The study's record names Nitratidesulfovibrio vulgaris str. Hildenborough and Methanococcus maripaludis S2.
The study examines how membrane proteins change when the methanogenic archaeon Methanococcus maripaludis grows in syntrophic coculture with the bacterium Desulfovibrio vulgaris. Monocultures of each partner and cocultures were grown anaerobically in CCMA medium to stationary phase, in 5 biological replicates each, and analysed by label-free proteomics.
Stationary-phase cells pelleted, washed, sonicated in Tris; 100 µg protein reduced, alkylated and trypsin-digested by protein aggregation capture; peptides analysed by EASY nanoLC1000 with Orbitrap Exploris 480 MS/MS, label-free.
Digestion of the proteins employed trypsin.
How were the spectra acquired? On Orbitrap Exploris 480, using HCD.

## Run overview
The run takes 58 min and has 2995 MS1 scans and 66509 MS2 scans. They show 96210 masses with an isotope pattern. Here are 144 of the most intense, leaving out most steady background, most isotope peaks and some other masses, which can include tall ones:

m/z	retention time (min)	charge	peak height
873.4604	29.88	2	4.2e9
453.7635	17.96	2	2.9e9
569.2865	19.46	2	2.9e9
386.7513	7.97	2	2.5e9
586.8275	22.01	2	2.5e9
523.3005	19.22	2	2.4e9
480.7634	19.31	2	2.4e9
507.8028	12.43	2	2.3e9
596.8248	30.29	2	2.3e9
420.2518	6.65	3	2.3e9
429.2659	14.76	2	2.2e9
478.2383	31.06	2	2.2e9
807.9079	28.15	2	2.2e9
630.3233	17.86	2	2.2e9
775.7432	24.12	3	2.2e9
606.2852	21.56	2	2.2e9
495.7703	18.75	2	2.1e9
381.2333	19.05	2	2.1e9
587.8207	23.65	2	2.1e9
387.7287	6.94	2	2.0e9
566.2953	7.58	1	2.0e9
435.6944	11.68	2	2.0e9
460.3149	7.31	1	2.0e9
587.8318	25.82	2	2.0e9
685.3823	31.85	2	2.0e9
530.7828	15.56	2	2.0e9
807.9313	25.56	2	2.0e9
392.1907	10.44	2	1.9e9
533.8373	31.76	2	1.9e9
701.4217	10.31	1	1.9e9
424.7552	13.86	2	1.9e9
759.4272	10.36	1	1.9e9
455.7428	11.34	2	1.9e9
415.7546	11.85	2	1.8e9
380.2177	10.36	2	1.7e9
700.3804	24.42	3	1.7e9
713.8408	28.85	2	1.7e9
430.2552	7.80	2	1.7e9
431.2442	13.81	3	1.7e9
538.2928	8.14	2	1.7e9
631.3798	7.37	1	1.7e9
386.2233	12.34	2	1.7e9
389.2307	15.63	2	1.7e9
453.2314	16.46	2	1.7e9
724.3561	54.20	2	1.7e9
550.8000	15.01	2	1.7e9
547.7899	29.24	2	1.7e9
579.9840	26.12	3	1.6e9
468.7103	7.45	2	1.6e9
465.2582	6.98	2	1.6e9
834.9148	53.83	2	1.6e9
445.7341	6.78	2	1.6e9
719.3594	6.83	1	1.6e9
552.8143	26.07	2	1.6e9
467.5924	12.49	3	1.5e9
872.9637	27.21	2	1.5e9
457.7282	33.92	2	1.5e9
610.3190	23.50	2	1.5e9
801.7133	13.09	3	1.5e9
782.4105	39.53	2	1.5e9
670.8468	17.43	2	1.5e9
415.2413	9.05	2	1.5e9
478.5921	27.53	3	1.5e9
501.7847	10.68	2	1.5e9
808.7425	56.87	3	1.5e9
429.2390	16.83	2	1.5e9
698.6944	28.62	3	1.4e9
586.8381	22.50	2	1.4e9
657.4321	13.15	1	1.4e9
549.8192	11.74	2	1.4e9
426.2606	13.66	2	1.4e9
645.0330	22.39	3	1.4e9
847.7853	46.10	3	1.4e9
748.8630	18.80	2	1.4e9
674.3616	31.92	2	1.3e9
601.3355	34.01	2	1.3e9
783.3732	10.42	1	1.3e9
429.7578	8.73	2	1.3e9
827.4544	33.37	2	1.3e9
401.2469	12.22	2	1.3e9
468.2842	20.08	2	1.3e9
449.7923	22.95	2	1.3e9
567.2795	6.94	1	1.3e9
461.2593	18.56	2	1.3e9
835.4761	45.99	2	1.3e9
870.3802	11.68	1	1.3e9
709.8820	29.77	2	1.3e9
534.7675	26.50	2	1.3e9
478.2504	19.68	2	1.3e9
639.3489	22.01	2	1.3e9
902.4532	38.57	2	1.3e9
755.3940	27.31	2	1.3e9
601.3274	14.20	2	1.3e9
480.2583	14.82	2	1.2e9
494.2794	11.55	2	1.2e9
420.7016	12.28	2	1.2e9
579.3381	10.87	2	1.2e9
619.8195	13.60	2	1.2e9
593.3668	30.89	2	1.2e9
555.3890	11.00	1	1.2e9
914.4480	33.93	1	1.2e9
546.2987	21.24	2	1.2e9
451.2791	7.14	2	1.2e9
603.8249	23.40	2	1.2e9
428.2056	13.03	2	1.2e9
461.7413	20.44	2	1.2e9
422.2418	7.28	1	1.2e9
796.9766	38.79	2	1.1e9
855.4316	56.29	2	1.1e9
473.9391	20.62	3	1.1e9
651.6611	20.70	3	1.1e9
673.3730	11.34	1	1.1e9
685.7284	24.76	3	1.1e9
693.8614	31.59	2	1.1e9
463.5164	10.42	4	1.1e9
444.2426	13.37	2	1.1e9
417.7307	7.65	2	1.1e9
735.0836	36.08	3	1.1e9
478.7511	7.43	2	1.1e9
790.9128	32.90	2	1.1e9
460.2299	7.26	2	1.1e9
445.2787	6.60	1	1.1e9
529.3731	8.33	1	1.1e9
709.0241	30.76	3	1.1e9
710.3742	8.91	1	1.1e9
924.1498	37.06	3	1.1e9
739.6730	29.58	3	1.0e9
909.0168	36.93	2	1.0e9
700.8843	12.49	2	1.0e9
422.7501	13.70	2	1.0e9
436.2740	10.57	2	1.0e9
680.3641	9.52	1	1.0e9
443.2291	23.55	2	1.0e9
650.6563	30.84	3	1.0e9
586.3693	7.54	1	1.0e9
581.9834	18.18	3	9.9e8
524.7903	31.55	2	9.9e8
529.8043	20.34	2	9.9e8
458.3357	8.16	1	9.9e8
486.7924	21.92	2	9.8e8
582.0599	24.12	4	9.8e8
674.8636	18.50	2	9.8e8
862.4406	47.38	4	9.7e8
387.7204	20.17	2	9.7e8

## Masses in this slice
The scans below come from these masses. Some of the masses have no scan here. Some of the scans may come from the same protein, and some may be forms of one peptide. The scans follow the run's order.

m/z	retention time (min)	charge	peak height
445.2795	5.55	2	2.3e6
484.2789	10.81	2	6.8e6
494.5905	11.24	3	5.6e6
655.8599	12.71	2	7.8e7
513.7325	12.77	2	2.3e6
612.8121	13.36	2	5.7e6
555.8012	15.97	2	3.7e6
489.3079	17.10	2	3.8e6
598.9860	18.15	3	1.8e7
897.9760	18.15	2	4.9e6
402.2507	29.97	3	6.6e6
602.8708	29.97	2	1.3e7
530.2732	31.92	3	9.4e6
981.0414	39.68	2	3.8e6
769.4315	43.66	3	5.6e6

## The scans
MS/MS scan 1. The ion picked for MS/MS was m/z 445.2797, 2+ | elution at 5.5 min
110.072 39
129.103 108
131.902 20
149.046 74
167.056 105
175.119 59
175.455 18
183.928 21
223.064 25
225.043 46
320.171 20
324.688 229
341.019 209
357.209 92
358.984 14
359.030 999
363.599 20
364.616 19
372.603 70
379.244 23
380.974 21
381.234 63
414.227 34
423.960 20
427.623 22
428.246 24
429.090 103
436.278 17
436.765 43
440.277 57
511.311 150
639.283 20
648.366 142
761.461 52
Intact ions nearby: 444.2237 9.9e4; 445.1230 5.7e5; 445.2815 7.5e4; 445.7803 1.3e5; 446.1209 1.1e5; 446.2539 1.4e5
Matches:
  KLHAHKR (99%)
Interpreted peaks:
110.072 39 imm. H
129.103 108 ?
131.902 20 ?
149.046 74 ?
167.056 105 ?
175.119 59 y1
175.455 18 ?
183.928 21 ?
223.064 25 ?
225.043 46 ?
320.171 20 ?
324.688 229 y5(2+)
341.019 209 ?
357.209 92 ?
358.984 14 ?
359.030 999 ?
363.599 20 ?
364.616 19 ?
372.603 70 ?
379.244 23 b3
380.974 21 ?
381.234 63 y6(2+)
414.227 34 ?
423.960 20 ?
427.623 22 ?
428.246 24 ?
429.090 103 ?
436.278 17 precursor-H2O(2+)
436.765 43 precursor-NH3(2+)
440.277 57 y3
511.311 150 y4
639.283 20 ?
648.366 142 y5
761.461 52 y6

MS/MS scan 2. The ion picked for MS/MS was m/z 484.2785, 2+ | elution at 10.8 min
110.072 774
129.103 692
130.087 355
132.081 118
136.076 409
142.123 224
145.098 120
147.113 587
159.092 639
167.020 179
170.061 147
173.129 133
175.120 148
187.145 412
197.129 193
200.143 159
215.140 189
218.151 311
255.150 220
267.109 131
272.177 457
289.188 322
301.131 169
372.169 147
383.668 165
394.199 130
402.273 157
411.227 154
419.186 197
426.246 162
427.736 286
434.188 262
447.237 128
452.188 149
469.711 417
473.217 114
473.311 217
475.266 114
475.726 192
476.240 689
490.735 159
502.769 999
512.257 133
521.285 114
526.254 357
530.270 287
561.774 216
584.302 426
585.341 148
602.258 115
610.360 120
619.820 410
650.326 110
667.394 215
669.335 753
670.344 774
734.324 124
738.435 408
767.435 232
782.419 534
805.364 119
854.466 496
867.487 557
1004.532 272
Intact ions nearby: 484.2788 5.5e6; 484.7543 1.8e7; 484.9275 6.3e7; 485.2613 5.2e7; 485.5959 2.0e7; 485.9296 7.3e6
Matches:
  LSDKIYTK (99%)
Interpreted peaks:
110.072 774 ?
129.103 692 y1-H2O
130.087 355 y1-NH3
132.081 118 ?
136.076 409 imm. Y
142.123 224 ?
145.098 120 ?
147.113 587 y1
159.092 639 ?
167.020 179 ?
170.061 147 ?
173.129 133 a2
175.120 148 ?
187.145 412 ?
197.129 193 ?
200.143 159 ?
215.140 189 ?
218.151 311 ?
255.150 220 ?
267.109 131 ?
272.177 457 ?
289.188 322 ?
301.131 169 ?
372.169 147 ?
383.668 165 ?
394.199 130 y3-NH3
402.273 157 ?
411.227 154 y3
419.186 197 ?
426.246 162 ?
427.736 286 y7(2+)
434.188 262 ?
447.237 128 ?
452.188 149 ?
469.711 417 ?
473.217 114 ?
473.311 217 ?
475.266 114 ?
475.726 192 ?
476.240 689 ?
490.735 159 ?
502.769 999 ?
512.257 133 ?
521.285 114 ?
526.254 357 ?
530.270 287 ?
561.774 216 ?
584.302 426 ?
585.341 148 ?
602.258 115 ?
610.360 120 ?
619.820 410 ?
650.326 110 ?
667.394 215 ?
669.335 753 ?
670.344 774 ?
734.324 124 ?
738.435 408 ?
767.435 232 y6
782.419 534 ?
805.364 119 ?
854.466 496 y7
867.487 557 ?
1004.532 272 ?
Probable co-eluting peptide: ITAYHEAGHALAAK [z=3] - 215.14 (b2), 218.15 (y2), 289.19 (y3), 402.27 (y4), 473.31 (y5), 667.39 (y7), 1004.53 (y10)

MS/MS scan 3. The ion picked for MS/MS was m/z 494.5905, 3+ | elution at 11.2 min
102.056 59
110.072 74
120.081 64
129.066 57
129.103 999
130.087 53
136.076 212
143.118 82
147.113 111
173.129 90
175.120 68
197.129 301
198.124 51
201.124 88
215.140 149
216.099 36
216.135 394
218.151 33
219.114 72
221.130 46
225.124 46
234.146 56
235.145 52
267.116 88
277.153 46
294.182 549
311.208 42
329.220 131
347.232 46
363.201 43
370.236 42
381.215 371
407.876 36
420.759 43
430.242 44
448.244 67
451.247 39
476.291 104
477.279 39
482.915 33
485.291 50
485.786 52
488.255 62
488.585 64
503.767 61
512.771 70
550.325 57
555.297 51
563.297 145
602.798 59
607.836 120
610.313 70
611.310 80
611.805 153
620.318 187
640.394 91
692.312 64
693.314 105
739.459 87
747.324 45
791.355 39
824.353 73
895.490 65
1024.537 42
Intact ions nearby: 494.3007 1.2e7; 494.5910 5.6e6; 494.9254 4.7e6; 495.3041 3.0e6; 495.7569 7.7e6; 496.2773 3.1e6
Matches:
  EINTESFEKKEK (90%)
Interpreted peaks:
102.056 59 a1
110.072 74 ?
120.081 64 imm. F
129.066 57 ?
129.103 999 y1-H2O
130.087 53 y1-NH3
136.076 212 ?
143.118 82 ?
147.113 111 y1
173.129 90 ?
175.120 68 ?
197.129 301 ?
198.124 51 ?
201.124 88 ?
215.140 149 a2
216.099 36 ?
216.135 394 ?
218.151 33 ?
219.114 72 ?
221.130 46 ?
225.124 46 b2-H2O
234.146 56 ?
235.145 52 ?
267.116 88 ?
277.153 46 ?
294.182 549 ?
311.208 42 ?
329.220 131 ?
347.232 46 ?
363.201 43 ?
370.236 42 ?
381.215 371 ?
407.876 36 ?
420.759 43 ?
430.242 44 ?
448.244 67 y7(2+)
451.247 39 ?
476.291 104 ?
477.279 39 ?
482.915 33 ?
485.291 50 ?
485.786 52 ?
488.255 62 ?
488.585 64 precursor-H2O(3+)
503.767 61 y8-H2O(2+)
512.771 70 y8(2+)
550.325 57 ?
555.297 51 ?
563.297 145 y9(2+)
602.798 59 ?
607.836 120 ?
610.313 70 ?
611.310 80 y10-H2O(2+)
611.805 153 y10-NH3(2+)
620.318 187 y10(2+)
640.394 91 ?
692.312 64 ?
693.314 105 ?
739.459 87 ?
747.324 45 ?
791.355 39 ?
824.353 73 ?
895.490 65 y7
1024.537 42 y8

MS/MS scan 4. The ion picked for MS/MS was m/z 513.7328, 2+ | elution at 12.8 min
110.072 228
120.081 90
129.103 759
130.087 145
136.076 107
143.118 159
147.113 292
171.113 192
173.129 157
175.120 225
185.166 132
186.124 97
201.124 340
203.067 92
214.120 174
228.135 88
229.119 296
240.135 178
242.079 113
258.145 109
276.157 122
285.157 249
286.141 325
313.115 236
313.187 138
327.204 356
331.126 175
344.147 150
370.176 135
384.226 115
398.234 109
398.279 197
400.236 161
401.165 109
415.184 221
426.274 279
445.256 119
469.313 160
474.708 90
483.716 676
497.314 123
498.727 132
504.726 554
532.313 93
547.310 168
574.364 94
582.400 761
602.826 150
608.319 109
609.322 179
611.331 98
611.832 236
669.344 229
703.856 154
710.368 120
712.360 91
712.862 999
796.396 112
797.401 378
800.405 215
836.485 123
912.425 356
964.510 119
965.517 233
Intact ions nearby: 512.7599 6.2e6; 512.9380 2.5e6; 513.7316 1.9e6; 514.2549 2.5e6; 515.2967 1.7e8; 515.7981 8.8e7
Matches: no reliable match

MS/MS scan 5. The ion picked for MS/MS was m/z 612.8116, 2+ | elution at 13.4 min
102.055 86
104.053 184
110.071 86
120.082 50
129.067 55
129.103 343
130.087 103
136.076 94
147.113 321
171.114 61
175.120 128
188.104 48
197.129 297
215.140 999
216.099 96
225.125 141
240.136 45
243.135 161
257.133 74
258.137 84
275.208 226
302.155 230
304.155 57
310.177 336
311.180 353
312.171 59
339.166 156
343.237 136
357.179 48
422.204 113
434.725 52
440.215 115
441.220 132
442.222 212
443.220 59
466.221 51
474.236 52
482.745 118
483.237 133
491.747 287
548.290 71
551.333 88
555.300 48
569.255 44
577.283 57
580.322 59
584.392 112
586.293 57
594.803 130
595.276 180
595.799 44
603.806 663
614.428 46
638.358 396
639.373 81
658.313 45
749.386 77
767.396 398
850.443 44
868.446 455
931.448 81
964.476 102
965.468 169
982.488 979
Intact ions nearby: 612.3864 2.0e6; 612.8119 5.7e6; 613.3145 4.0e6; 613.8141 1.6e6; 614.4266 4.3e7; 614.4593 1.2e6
Relative to scan 3, this peptide measures about 257.14 Da lighter. Recurring here: that scan's y1. Moved by the same mass, divided by the ion's charge: scan 3's y7 to 638.36 (y5 here), y8 to 767.40 (y6 here), y9(2+) to 434.73 (y7(2+) here), y10(2+) to 491.75 (y8(2+) here).
Matches:
  EINTESFEKK (99%)
Interpreted peaks:
102.055 86 a1
104.053 184 ?
110.071 86 ?
120.082 50 imm. F
129.067 55 ?
129.103 343 y1-H2O
130.087 103 y1-NH3
136.076 94 ?
147.113 321 y1
171.114 61 ?
175.120 128 ?
188.104 48 internal-NT-CO
197.129 297 ?
215.140 999 a2
216.099 96 internal-NT
225.125 141 b2-H2O
240.136 45 ?
243.135 161 b2
257.133 74 ?
258.137 84 ?
275.208 226 y2
302.155 230 ?
304.155 57 ?
310.177 336 ?
311.180 353 ?
312.171 59 ?
339.166 156 b3-H2O
343.237 136 ?
357.179 48 b3
422.204 113 ?
434.725 52 y7(2+)
440.215 115 b4-H2O
441.220 132 ?
442.222 212 ?
443.220 59 ?
466.221 51 ?
474.236 52 ?
482.745 118 y8-H2O(2+)
483.237 133 y8-NH3(2+)
491.747 287 y8(2+)
548.290 71 y9(2+)
551.333 88 ?
555.300 48 ?
569.255 44 b5-H2O
577.283 57 ?
580.322 59 ?
584.392 112 ?
586.293 57 ?
594.803 130 ?
595.276 180 ?
595.799 44 ?
603.806 663 precursor-H2O(2+)
614.428 46 ?
638.358 396 y5
639.373 81 ?
658.313 45 ?
749.386 77 y6-H2O
767.396 398 y6
850.443 44 ?
868.446 455 y7
931.448 81 ?
964.476 102 y8-H2O
965.468 169 y8-NH3
982.488 979 y8

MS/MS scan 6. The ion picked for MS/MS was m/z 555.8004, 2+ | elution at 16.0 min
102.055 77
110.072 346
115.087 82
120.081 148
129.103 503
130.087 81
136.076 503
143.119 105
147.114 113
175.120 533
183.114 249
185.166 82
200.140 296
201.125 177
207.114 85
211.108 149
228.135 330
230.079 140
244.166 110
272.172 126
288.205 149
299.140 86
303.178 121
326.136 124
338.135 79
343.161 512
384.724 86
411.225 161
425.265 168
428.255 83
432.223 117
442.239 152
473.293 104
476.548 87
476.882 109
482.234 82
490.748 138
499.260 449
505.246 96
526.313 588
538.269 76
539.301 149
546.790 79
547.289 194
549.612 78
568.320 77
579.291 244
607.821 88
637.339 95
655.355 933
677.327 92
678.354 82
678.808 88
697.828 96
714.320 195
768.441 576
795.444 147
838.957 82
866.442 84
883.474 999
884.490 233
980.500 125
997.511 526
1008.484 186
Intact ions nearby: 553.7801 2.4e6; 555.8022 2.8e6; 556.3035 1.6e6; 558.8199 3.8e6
Matches:
  LNDLETHLR (99%)
Interpreted peaks:
102.055 77 imm. E
110.072 346 imm. H
115.087 82 ?
120.081 148 ?
129.103 503 ?
130.087 81 ?
136.076 503 ?
143.119 105 ?
147.114 113 ?
175.120 533 y1
183.114 249 ?
185.166 82 ?
200.140 296 a2
201.125 177 ?
207.114 85 ?
211.108 149 b2-NH3
228.135 330 b2
230.079 140 internal-ND
244.166 110 ?
272.172 126 ?
288.205 149 y2
299.140 86 ?
303.178 121 ?
326.136 124 b3-NH3
338.135 79 ?
343.161 512 b3
384.724 86 y6(2+)
411.225 161 ?
425.265 168 y3
428.255 83 ?
432.223 117 ?
442.239 152 y7(2+)
473.293 104 ?
476.548 87 ?
476.882 109 ?
482.234 82 ?
490.748 138 y8-NH3(2+)
499.260 449 y8(2+)
505.246 96 ?
526.313 588 y4
538.269 76 ?
539.301 149 ?
546.790 79 ?
547.289 194 precursor-NH3(2+)
549.612 78 ?
568.320 77 ?
579.291 244 ?
607.821 88 ?
637.339 95 y5-H2O
655.355 933 y5
677.327 92 ?
678.354 82 ?
678.808 88 ?
697.828 96 ?
714.320 195 ?
768.441 576 y6
795.444 147 ?
838.957 82 ?
866.442 84 y7-NH3
883.474 999 y7
884.490 233 ?
980.500 125 ?
997.511 526 y8
1008.484 186 ?

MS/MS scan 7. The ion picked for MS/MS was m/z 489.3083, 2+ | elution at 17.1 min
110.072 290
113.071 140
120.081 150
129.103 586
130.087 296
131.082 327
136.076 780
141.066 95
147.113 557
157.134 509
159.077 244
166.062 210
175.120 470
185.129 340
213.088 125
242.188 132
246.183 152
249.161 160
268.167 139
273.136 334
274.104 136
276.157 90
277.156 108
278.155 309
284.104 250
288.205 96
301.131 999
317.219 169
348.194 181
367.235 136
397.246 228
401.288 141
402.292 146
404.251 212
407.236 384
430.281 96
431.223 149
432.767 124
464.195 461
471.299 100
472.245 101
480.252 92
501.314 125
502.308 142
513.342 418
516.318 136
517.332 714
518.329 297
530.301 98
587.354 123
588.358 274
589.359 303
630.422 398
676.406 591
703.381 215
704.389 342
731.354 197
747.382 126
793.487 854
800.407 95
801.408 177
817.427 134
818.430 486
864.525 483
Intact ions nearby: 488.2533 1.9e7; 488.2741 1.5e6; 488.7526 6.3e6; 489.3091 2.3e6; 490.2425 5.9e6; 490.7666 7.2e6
Matches:
  LAYILKEK (99%)
Interpreted peaks:
110.072 290 ?
113.071 140 ?
120.081 150 ?
129.103 586 y1-H2O
130.087 296 y1-NH3
131.082 327 ?
136.076 780 imm. Y
141.066 95 ?
147.113 557 y1
157.134 509 a2
159.077 244 ?
166.062 210 ?
175.120 470 ?
185.129 340 b2
213.088 125 ?
242.188 132 ?
246.183 152 ?
249.161 160 ?
268.167 139 ?
273.136 334 ?
274.104 136 ?
276.157 90 y2
277.156 108 ?
278.155 309 ?
284.104 250 ?
288.205 96 ?
301.131 999 ?
317.219 169 ?
348.194 181 b3
367.235 136 ?
397.246 228 y6(2+)
401.288 141 ?
402.292 146 ?
404.251 212 y3
407.236 384 ?
430.281 96 ?
431.223 149 ?
432.767 124 y7(2+)
464.195 461 ?
471.299 100 ?
472.245 101 ?
480.252 92 ?
501.314 125 ?
502.308 142 ?
513.342 418 ?
516.318 136 ?
517.332 714 y4
518.329 297 ?
530.301 98 ?
587.354 123 ?
588.358 274 ?
589.359 303 ?
630.422 398 y5
676.406 591 ?
703.381 215 ?
704.389 342 ?
731.354 197 ?
747.382 126 ?
793.487 854 y6
800.407 95 ?
801.408 177 ?
817.427 134 ?
818.430 486 ?
864.525 483 y7

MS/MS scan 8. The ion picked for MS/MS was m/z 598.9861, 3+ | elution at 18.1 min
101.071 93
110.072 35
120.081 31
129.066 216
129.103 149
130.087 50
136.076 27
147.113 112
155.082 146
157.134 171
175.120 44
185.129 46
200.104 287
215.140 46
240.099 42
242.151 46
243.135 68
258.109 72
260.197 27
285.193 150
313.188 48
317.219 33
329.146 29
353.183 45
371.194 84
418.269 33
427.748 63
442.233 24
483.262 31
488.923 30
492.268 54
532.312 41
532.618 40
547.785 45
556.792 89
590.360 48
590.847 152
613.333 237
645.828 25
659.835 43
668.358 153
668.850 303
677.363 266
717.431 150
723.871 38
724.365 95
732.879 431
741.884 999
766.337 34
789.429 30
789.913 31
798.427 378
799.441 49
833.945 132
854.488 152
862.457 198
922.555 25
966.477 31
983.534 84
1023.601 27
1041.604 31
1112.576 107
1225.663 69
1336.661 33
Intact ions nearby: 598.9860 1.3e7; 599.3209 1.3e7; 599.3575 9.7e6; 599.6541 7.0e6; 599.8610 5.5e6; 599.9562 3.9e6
Matches:
  AGAIEQLEEHGKNTGIK (99%)
Interpreted peaks:
101.071 93 a2
110.072 35 imm. H
120.081 31 ?
129.066 216 b2
129.103 149 y1-H2O
130.087 50 y1-NH3
136.076 27 ?
147.113 112 y1
155.082 146 ?
157.134 171 internal-AI-CO
175.120 44 ?
185.129 46 internal-AI
200.104 287 b3
215.140 46 internal-IE-CO
240.099 42 internal-EQ-H2O
242.151 46 internal-QL
243.135 68 internal-IE
258.109 72 internal-EQ
260.197 27 y2
285.193 150 a4
313.188 48 b4
317.219 33 y3
329.146 29 ?
353.183 45 internal-IEQ-H2O
371.194 84 internal-IEQ
418.269 33 y4
427.748 63 y8(2+)
442.233 24 b5
483.262 31 y9-H2O(2+)
488.923 30 ?
492.268 54 y9(2+)
532.312 41 y5
532.618 40 y14(3+)
547.785 45 y10-H2O(2+)
556.792 89 y10(2+)
590.360 48 ?
590.847 152 ?
613.333 237 y11(2+)
645.828 25 ?
659.835 43 ?
668.358 153 y12-H2O(2+)
668.850 303 y12-NH3(2+)
677.363 266 y12(2+)
717.431 150 y7
723.871 38 ?
724.365 95 ?
732.879 431 y13-H2O(2+)
741.884 999 y13(2+)
766.337 34 ?
789.429 30 y14-H2O(2+)
789.913 31 y14-NH3(2+)
798.427 378 y14(2+)
799.441 49 ?
833.945 132 y15(2+)
854.488 152 y8
862.457 198 y16(2+)
922.555 25 ?
966.477 31 ?
983.534 84 y9
1023.601 27 ?
1041.604 31 ?
1112.576 107 y10
1225.663 69 y11
1336.661 33 ?

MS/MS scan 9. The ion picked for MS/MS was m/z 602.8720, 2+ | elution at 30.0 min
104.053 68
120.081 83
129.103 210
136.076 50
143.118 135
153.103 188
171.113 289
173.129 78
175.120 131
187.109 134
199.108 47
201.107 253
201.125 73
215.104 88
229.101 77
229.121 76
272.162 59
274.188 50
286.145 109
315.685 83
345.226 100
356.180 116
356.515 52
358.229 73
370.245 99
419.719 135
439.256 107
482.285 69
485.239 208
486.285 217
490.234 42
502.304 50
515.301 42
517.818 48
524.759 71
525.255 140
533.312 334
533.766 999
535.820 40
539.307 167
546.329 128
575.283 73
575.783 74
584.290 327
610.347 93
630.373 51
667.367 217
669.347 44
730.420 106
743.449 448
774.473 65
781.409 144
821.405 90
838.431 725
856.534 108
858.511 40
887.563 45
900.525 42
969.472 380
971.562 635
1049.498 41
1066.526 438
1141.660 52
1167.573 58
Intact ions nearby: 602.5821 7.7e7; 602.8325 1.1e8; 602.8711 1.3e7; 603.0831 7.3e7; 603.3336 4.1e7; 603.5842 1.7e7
Matches:
  IGFLDKLAVTK (90%)
Interpreted peaks:
104.053 68 ?
120.081 83 imm. F
129.103 210 y1-H2O
136.076 50 ?
143.118 135 a2
153.103 188 b2-H2O
171.113 289 b2
173.129 78 ?
175.120 131 ?
187.109 134 ?
199.108 47 ?
201.107 253 ?
201.125 73 ?
215.104 88 ?
229.101 77 ?
229.121 76 ?
272.162 59 ?
274.188 50 ?
286.145 109 ?
315.685 83 ?
345.226 100 ?
356.180 116 ?
356.515 52 ?
358.229 73 ?
370.245 99 ?
419.719 135 ?
439.256 107 ?
482.285 69 ?
485.239 208 ?
486.285 217 ?
490.234 42 ?
502.304 50 ?
515.301 42 ?
517.818 48 y9(2+)
524.759 71 ?
525.255 140 ?
533.312 334 ?
533.766 999 ?
535.820 40 ?
539.307 167 ?
546.329 128 y10(2+)
575.283 73 ?
575.783 74 ?
584.290 327 ?
610.347 93 ?
630.373 51 ?
667.367 217 ?
669.347 44 ?
730.420 106 ?
743.449 448 ?
774.473 65 y7
781.409 144 ?
821.405 90 ?
838.431 725 ?
856.534 108 ?
858.511 40 b8
887.563 45 y8
900.525 42 ?
969.472 380 ?
971.562 635 ?
1049.498 41 ?
1066.526 438 ?
1141.660 52 ?
1167.573 58 ?
Probable co-eluting peptide: AGIKYPLIDVAVTPMGNGAGHAVR [z=4] - 175.12 (y1), 274.19 (y2), 345.23 (y3), 370.25 (b4), 482.29 (y4), 533.31 (b5), 539.31 (y5), 610.35 (y6), 667.37 (y7), 743.45 (b7), 781.41 (y8), 838.43 (y9), 856.53 (b8), 969.47 (y10), 971.56 (b9), 1066.53 (y11), 1141.66 (b11), 1167.57 (y12)

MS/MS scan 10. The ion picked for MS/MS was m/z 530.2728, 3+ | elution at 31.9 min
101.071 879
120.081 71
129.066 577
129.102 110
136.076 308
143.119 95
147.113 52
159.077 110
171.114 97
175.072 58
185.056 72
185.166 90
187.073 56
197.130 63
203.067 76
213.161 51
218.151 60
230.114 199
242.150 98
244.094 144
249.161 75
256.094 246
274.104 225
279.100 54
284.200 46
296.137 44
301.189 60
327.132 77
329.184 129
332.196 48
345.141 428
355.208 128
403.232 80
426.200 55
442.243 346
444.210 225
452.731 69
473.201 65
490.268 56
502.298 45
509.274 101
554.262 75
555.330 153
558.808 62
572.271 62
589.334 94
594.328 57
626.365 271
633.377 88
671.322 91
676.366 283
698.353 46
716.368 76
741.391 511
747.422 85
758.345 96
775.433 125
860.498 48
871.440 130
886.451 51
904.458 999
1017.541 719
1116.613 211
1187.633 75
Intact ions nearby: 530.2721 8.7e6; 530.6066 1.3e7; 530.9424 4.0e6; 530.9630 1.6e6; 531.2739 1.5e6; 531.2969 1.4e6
Matches:
  GADSAAVIYDAISHAK (99%)
Interpreted peaks:
101.071 879 a2
120.081 71 ?
129.066 577 b2
129.102 110 y1-H2O
136.076 308 imm. Y
143.119 95 internal-AV-CO
147.113 52 y1
159.077 110 internal-SA
171.114 97 internal-AV
175.072 58 internal-DS-CO
185.056 72 internal-DS-H2O
185.166 90 internal-VI-CO
187.073 56 internal-AD
197.130 63 ?
203.067 76 internal-DS
213.161 51 internal-VI
218.151 60 y2
230.114 199 internal-SAA
242.150 98 internal-AAV
244.094 144 b3
249.161 75 ?
256.094 246 internal-ADS-H2O
274.104 225 internal-ADS
279.100 54 internal-YD
284.200 46 internal-AVI
296.137 44 internal-SHA
301.189 60 ?
327.132 77 ?
329.184 129 internal-SAAV
332.196 48 ?
345.141 428 internal-ADSA
355.208 128 y3
403.232 80 ?
426.200 55 ?
442.243 346 y4
444.210 225 ?
452.731 69 y8(2+)
473.201 65 b6
490.268 56 ?
502.298 45 ?
509.274 101 y9(2+)
554.262 75 b7-H2O
555.330 153 y5
558.808 62 y10(2+)
572.271 62 b7
589.334 94 ?
594.328 57 y11(2+)
626.365 271 y6
633.377 88 ?
671.322 91 ?
676.366 283 ?
698.353 46 ?
716.368 76 ?
741.391 511 y7
747.422 85 ?
758.345 96 ?
775.433 125 ?
860.498 48 ?
871.440 130 ?
886.451 51 y8-H2O
904.458 999 y8
1017.541 719 y9
1116.613 211 y10
1187.633 75 ?
Probable co-eluting peptide: FGLTAPEVVSSVAGQK [z=3] - 332.20 (y3), 403.23 (y4), 490.27 (b5), 502.30 (y5), 589.33 (y6), 676.37 (y7), 716.37 (b7), 775.43 (y8), 1187.63 (b12)

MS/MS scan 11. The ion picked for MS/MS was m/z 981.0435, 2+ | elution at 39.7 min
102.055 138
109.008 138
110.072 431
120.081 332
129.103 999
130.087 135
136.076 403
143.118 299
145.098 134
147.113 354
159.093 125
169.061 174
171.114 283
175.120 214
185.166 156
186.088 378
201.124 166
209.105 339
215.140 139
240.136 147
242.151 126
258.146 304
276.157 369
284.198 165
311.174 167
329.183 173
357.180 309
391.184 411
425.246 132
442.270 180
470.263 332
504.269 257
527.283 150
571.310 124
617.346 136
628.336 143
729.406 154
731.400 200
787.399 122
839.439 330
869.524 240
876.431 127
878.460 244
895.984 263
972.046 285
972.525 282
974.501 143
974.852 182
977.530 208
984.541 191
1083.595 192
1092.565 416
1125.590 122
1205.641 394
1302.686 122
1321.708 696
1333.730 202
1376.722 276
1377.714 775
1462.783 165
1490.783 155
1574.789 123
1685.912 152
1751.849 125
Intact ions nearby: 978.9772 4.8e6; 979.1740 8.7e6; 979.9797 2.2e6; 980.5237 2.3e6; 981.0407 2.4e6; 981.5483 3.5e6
Matches:
  GILSQEKIDVFNLIDEK (99%)
Interpreted peaks:
102.055 138 imm. E
109.008 138 ?
110.072 431 ?
120.081 332 imm. F
129.103 999 y1-H2O
130.087 135 y1-NH3
136.076 403 ?
143.118 299 a2
145.098 134 ?
147.113 354 y1
159.093 125 ?
169.061 174 ?
171.114 283 b2
175.120 214 ?
185.166 156 ?
186.088 378 ?
201.124 166 internal-LS
209.105 339 ?
215.140 139 ?
240.136 147 ?
242.151 126 ?
258.146 304 y2-H2O
276.157 369 y2
284.198 165 b3
311.174 167 internal-LSQ-H2O
329.183 173 internal-LSQ
357.180 309 ?
391.184 411 y3
425.246 132 ?
442.270 180 internal-ILSQ
470.263 332 ?
504.269 257 y4
527.283 150 ?
571.310 124 ?
617.346 136 y5
628.336 143 b6
729.406 154 b13(2+)
731.400 200 y6
787.399 122 y13-NH3(2+)
839.439 330 y14(2+)
869.524 240 b8
876.431 127 ?
878.460 244 y7
895.984 263 y15(2+)
972.046 285 precursor-H2O(2+)
972.525 282 precursor-NH3(2+)
974.501 143 ?
974.852 182 ?
977.530 208 y8
984.541 191 b9
1083.595 192 b10
1092.565 416 y9
1125.590 122 ?
1205.641 394 y10
1302.686 122 ?
1321.708 696 ?
1333.730 202 y11
1376.722 276 ?
1377.714 775 ?
1462.783 165 y12
1490.783 155 ?
1574.789 123 ?
1685.912 152 b15
1751.849 125 ?

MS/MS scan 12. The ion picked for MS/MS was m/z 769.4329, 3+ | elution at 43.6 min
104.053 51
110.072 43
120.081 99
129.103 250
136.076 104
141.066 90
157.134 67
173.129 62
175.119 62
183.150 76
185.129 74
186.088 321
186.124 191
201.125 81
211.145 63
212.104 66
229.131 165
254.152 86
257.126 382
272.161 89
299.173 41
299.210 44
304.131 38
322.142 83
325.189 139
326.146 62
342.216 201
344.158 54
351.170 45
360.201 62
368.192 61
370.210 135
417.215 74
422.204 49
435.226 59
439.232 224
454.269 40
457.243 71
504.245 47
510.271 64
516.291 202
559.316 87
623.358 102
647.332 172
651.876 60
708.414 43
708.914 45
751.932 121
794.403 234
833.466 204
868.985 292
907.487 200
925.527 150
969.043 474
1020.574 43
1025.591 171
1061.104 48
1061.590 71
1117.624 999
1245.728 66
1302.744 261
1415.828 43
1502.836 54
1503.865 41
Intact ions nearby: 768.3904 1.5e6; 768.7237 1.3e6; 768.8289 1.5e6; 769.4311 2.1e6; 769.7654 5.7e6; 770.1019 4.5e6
Matches:
  GGAALSIAYSIGKPILFMGVGQR (99%)
Interpreted peaks:
104.053 51 imm. M
110.072 43 ?
120.081 99 imm. F
129.103 250 ?
136.076 104 imm. Y
141.066 90 ?
157.134 67 internal-AL-CO
173.129 62 internal-LS-CO
175.119 62 y1
183.150 76 internal-PI-CO
185.129 74 internal-AL
186.088 321 b3
186.124 191 internal-GK
201.125 81 internal-LS
211.145 63 internal-PI
212.104 66 ?
229.131 165 a4
254.152 86 internal-ALS-H2O
257.126 382 b4
272.161 89 internal-ALS
299.173 41 ?
299.210 44 internal-IGK
304.131 38 internal-AYS-H2O
322.142 83 internal-AYS
325.189 139 ?
326.146 62 ?
342.216 201 a5
344.158 54 ?
351.170 45 ?
360.201 62 y3
368.192 61 ?
370.210 135 b5
417.215 74 ?
422.204 49 ?
435.226 59 internal-SIAY
439.232 224 b6-H2O
454.269 40 ?
457.243 71 b6
504.245 47 ?
510.271 64 ?
516.291 202 y5
559.316 87 y10(2+)
623.358 102 y11(2+)
647.332 172 y6
651.876 60 y12(2+)
708.414 43 y13(2+)
708.914 45 y13(2+) iso1
751.932 121 y14(2+)
794.403 234 y7
833.466 204 y15(2+)
868.985 292 y16(2+)
907.487 200 y8
925.527 150 y17(2+)
969.043 474 y18(2+)
1020.574 43 y9
1025.591 171 y19(2+)
1061.104 48 y20(2+)
1061.590 71 ?
1117.624 999 y10
1245.728 66 y11
1302.744 261 y12
1415.828 43 y13
1502.836 54 ?
1503.865 41 ?

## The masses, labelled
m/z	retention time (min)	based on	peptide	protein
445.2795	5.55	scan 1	KLHAHKR	Uncharacterized protein (Q6LWW0)
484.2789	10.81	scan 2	LSDKIYTK	ftsY
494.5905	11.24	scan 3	EINTESFEKKEK	ftsY
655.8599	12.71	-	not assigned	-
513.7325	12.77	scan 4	not assigned	-
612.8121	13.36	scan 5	EINTESFEKK	ftsY
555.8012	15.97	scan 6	LNDLETHLR	Uncharacterized protein (Q6LWW0)
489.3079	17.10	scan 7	LAYILKEK	ftsY
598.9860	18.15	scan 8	AGAIEQLEEHGKNTGIK	ftsY
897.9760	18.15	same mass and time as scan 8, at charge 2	AGAIEQLEEHGKNTGIK	ftsY
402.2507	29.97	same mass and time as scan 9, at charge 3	IGFLDKLAVTK	ftsY
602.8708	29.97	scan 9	IGFLDKLAVTK	ftsY
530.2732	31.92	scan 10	GADSAAVIYDAISHAK	ftsY
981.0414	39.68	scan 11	GILSQEKIDVFNLIDEK	ftsY
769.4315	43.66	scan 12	GGAALSIAYSIGKPILFMGVGQR	ftsY

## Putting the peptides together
- Scans 1 and 6: 2 peptides of Uncharacterized protein (MMP1594, Q6LWW0, Methanococcus maripaludis). These scans cover residues 76-91 of its 180 residues.
- Scans 2, 3, 5, 7, 8, 9, 10, 11 and 12: 9 peptides of Signal recognition particle receptor FtsY (ftsY, Q6LZE6, Methanococcus maripaludis). These scans cover residues 16-23, 58-80, 154-170, 196-203, 217-233, 240-255 and 331-353 of its 383 residues.